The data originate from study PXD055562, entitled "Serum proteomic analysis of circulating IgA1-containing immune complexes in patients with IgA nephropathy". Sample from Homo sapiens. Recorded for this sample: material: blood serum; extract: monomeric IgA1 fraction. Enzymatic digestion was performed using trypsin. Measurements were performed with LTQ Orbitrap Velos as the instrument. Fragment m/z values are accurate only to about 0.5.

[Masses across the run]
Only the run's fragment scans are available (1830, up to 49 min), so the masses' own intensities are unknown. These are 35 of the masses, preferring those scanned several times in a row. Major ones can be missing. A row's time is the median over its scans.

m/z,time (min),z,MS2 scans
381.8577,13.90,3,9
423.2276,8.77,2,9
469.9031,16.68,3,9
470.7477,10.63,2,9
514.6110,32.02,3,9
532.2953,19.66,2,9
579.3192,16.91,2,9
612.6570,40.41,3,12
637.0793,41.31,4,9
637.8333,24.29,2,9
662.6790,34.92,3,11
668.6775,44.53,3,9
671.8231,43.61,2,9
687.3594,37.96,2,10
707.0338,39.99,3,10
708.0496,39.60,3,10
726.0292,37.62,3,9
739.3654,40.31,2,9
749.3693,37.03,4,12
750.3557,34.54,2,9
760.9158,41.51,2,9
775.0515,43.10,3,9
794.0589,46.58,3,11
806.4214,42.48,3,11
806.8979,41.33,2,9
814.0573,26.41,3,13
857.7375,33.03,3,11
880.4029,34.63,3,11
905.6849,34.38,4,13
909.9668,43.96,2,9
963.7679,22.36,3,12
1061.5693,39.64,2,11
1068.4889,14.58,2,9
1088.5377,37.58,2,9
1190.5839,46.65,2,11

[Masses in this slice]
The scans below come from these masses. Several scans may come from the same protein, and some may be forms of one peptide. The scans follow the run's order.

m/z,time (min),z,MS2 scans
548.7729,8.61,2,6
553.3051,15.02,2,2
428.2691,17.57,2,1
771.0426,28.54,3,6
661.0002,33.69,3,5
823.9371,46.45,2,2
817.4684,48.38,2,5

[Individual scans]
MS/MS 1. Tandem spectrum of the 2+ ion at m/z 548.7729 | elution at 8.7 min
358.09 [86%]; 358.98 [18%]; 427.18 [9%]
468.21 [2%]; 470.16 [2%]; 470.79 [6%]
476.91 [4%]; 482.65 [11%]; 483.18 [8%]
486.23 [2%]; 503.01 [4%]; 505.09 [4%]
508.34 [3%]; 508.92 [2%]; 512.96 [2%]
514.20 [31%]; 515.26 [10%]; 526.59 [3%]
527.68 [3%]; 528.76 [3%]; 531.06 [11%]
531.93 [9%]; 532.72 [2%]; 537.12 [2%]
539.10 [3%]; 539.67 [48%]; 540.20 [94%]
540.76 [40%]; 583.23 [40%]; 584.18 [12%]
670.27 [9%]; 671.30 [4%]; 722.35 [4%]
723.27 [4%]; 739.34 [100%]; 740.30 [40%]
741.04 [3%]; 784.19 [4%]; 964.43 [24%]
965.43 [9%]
Assignments: 358.09 y3 +PQN; 486.23 y4 +Q; 583.23 y5 +P; 670.27 y6 +S; 427.18 b4; 514.20 b5 +S; 739.34 b7 +PQ; 964.43 b9 +PQ; 468.21 y4-H2O; 722.35 b7-NH3; 540.20 prec-H2O 2+; 358.98 y3 isotope; 515.26 b5 isotope; 584.18 y5 isotope; 671.30 y6 isotope; 740.30 b7 isotope; 965.43 b9 isotope
Interpretation: VVNNSPQPQN, probability 99%

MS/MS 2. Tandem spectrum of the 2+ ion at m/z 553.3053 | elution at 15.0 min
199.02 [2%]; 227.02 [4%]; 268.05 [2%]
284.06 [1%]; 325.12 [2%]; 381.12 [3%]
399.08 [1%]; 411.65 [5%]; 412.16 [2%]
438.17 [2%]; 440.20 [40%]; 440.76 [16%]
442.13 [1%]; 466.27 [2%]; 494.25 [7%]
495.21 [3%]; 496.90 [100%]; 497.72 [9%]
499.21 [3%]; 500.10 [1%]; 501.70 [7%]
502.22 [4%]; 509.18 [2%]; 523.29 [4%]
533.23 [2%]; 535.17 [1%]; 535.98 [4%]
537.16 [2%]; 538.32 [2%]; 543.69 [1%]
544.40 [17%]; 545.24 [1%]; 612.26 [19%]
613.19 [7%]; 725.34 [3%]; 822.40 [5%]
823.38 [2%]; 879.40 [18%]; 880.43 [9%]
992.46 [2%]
Assignments: 822.40 y7; 411.65 y7 2+; 879.40 y8 +G; 440.20 y8 2+; 496.90 y9 2+ +I; 227.02 b2 +LI; 466.27 b9 2+; 199.02 a2; 544.40 prec-H2O 2+; 823.38 y7 isotope; 880.43 y8 isotope
Interpretation: LIGKTSEMAR, probability 98%

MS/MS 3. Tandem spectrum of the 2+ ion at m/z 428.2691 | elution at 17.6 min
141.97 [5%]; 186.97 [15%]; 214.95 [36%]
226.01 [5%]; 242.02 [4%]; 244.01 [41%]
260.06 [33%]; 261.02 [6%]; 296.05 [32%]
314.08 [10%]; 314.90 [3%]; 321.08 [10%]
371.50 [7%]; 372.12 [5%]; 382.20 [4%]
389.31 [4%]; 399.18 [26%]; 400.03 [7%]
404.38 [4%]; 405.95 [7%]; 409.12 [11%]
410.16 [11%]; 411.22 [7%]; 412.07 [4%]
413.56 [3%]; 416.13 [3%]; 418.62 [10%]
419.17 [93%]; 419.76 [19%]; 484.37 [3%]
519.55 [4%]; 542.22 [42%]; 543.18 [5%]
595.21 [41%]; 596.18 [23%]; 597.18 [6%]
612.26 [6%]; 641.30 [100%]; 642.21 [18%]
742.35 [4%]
Assignments: 261.02 y2 +NK; 542.22 y5 +PLA; 742.35 y7 +SL; 314.08 b3 +ISL; 595.21 b6 +PLA; 244.01 y2-NH3; 296.05 b3-H2O; 419.17 prec-H2O 2+; 543.18 y5 isotope
Interpretation: ISLPLANK, probability 55%

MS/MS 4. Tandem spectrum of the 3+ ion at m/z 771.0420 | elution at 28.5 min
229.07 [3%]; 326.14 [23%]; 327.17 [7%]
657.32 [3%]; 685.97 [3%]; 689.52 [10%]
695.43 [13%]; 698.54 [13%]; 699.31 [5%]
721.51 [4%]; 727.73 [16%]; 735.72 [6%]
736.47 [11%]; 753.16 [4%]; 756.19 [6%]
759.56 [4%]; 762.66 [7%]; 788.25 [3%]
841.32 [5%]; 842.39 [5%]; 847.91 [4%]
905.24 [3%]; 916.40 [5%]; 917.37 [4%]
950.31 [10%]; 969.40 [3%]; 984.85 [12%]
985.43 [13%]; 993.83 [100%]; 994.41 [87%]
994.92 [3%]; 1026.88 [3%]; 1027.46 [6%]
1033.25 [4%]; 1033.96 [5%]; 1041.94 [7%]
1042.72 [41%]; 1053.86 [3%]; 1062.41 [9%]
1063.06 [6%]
Assignments: 229.07 y2 +PL; 326.14 y3 +P; 841.32 y8; 969.40 y9 +K; 698.54 y13 2+; 762.66 y14 2+ +K; 905.24 y17 2+ +DGL; 1062.41 y20 2+ +ADQ; 788.25 b8; 916.40 b9 +K; 735.72 b14 2+; 950.31 b18 2+; 993.83 b19 2+ +S; 1041.94 b20 2+ +P; 695.43 b20 3+; 985.43 a10; 727.73 b21 3+ or b14-NH3 2+; 984.85 b19-NH3 2+ or b19-H2O 2+
Interpretation: GMADQDGLKPTIDKPSEDSPPL, probability 99%

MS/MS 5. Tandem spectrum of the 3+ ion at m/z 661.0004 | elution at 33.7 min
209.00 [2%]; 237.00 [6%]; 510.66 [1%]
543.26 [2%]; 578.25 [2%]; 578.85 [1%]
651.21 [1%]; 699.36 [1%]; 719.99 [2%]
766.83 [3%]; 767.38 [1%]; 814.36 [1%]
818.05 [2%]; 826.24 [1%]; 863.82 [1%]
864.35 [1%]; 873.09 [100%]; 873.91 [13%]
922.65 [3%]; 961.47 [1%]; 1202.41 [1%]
Assignments: 543.26 y5; 699.36 y7 +GV; 814.36 y8 +D; 961.47 y9 +F; 766.83 y14 2+; 873.09 y16 2+ +PD; 922.65 y17 2+ +V; 237.00 b2 +HV; 719.99 b13 2+; 209.00 a2
Interpretation: HVPDTFEGHFDGVPVISK, probability 99%

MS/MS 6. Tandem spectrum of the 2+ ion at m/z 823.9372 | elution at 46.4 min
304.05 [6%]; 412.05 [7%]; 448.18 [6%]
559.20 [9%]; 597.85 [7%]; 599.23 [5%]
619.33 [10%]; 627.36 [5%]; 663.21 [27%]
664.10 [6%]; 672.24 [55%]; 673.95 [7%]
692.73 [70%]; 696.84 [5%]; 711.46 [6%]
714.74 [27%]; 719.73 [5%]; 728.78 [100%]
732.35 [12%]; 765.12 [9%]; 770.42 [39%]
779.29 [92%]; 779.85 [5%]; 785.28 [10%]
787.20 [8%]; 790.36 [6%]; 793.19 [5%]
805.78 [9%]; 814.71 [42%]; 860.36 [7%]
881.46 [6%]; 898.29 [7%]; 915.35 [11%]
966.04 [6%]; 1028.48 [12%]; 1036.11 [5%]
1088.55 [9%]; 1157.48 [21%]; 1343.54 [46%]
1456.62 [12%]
Assignments: 304.05 y3 +ITA; 619.33 y6 +ESV; 732.35 y7 +I; 860.36 y8 +Q; 1088.55 y10 +LD; 692.73 y13 2+ +PAK; 559.20 b5; 672.24 b6 +L; 787.20 b7 +D; 915.35 b8 +Q; 1028.48 b9 +I; 1157.48 b10 +E; 1343.54 b12 +SV; 1456.62 b13 +I; 728.78 b13 2+; 779.29 b14 2+ +T; 898.29 b8-NH3; 663.21 b12-H2O 2+; 770.42 b14-H2O 2+ or b7-NH3; 814.71 prec-H2O 2+
Interpretation: FDPAKLDQIESVITA, probability 99%

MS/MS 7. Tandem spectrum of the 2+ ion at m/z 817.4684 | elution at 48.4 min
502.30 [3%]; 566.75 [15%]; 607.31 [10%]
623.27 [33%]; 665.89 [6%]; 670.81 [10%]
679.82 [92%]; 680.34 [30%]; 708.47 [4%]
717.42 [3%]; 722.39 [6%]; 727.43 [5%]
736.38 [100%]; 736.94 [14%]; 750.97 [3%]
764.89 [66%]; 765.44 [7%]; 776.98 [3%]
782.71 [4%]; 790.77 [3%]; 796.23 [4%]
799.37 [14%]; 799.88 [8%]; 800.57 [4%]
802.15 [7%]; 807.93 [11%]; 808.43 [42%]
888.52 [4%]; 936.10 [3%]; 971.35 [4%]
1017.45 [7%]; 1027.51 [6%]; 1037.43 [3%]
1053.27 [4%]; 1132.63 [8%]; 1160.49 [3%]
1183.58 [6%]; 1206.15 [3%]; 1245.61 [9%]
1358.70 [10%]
Assignments: 502.30 y5; 1027.51 y10; 1183.58 y11 +R; 717.42 y13 2+ +LH; 607.31 b5; 888.52 b8 +PAL; 1017.45 b9 +E; 1132.63 b10 +D; 566.75 b10 2+; 1245.61 b11 +L; 623.27 b11 2+; 1358.70 b12 +L; 679.82 b12 2+; 736.38 b13 2+ +L; 764.89 b14 2+ +G; 670.81 b12-H2O 2+; 808.43 prec-H2O 2+
Interpretation: LSLHRPALEDLLLGS, probability 99%

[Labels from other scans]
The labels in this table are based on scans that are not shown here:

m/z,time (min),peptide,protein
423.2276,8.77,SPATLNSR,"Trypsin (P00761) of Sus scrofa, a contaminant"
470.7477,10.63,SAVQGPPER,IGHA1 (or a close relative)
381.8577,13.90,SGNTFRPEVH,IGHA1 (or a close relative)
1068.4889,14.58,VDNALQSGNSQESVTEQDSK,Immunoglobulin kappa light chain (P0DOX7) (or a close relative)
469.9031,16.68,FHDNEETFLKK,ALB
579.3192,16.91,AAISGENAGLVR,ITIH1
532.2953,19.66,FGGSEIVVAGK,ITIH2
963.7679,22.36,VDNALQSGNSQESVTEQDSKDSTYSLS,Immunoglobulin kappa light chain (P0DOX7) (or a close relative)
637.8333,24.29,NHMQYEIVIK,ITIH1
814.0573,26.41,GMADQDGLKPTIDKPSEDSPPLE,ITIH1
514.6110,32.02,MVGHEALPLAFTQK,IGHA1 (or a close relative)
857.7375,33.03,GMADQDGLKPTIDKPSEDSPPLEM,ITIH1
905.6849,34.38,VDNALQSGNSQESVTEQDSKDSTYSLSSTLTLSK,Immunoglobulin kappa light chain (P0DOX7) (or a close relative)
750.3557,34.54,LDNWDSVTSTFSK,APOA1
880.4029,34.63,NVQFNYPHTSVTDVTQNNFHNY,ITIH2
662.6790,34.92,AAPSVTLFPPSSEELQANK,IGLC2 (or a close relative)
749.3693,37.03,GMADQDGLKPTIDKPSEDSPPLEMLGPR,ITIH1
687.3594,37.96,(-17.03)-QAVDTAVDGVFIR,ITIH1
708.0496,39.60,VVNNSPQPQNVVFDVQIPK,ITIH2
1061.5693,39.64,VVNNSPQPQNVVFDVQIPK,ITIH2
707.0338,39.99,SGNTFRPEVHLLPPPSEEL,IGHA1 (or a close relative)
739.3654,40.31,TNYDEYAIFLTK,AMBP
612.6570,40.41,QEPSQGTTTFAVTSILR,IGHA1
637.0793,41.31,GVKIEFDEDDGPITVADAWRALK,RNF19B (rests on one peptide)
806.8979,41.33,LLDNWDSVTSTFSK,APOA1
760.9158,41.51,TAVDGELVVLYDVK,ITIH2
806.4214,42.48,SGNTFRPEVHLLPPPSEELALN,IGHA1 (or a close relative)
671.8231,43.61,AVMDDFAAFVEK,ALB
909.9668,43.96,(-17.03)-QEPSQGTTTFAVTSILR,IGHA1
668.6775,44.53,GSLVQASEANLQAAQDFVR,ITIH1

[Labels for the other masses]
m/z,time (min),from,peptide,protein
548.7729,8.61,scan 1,VVNNSPQPQN,ITIH2
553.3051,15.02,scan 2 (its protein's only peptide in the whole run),LIGKTSEMAR,REV3L (rests on one peptide)
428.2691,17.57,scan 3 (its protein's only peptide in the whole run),ISLPLANK (uncertain),"RBSN, if the peptide is right (rests on one peptide)"
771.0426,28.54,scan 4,GMADQDGLKPTIDKPSEDSPPL,ITIH1
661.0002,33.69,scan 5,HVPDTFEGHFDGVPVISK,ITIH2
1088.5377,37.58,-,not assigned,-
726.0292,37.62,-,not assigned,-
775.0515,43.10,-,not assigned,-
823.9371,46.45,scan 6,FDPAKLDQIESVITA,ITIH2
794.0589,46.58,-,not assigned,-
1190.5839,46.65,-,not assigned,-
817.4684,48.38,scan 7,LSLHRPALEDLLLGS,IGHA1 (or a close relative)

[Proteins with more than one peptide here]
- Scans 1, 5 and 6: 3 peptides of Inter-alpha-trypsin inhibitor heavy chain H2 (ITIH2, P19823). These scans cover residues 94-103, 225-242 and 533-547 of its 946 residues.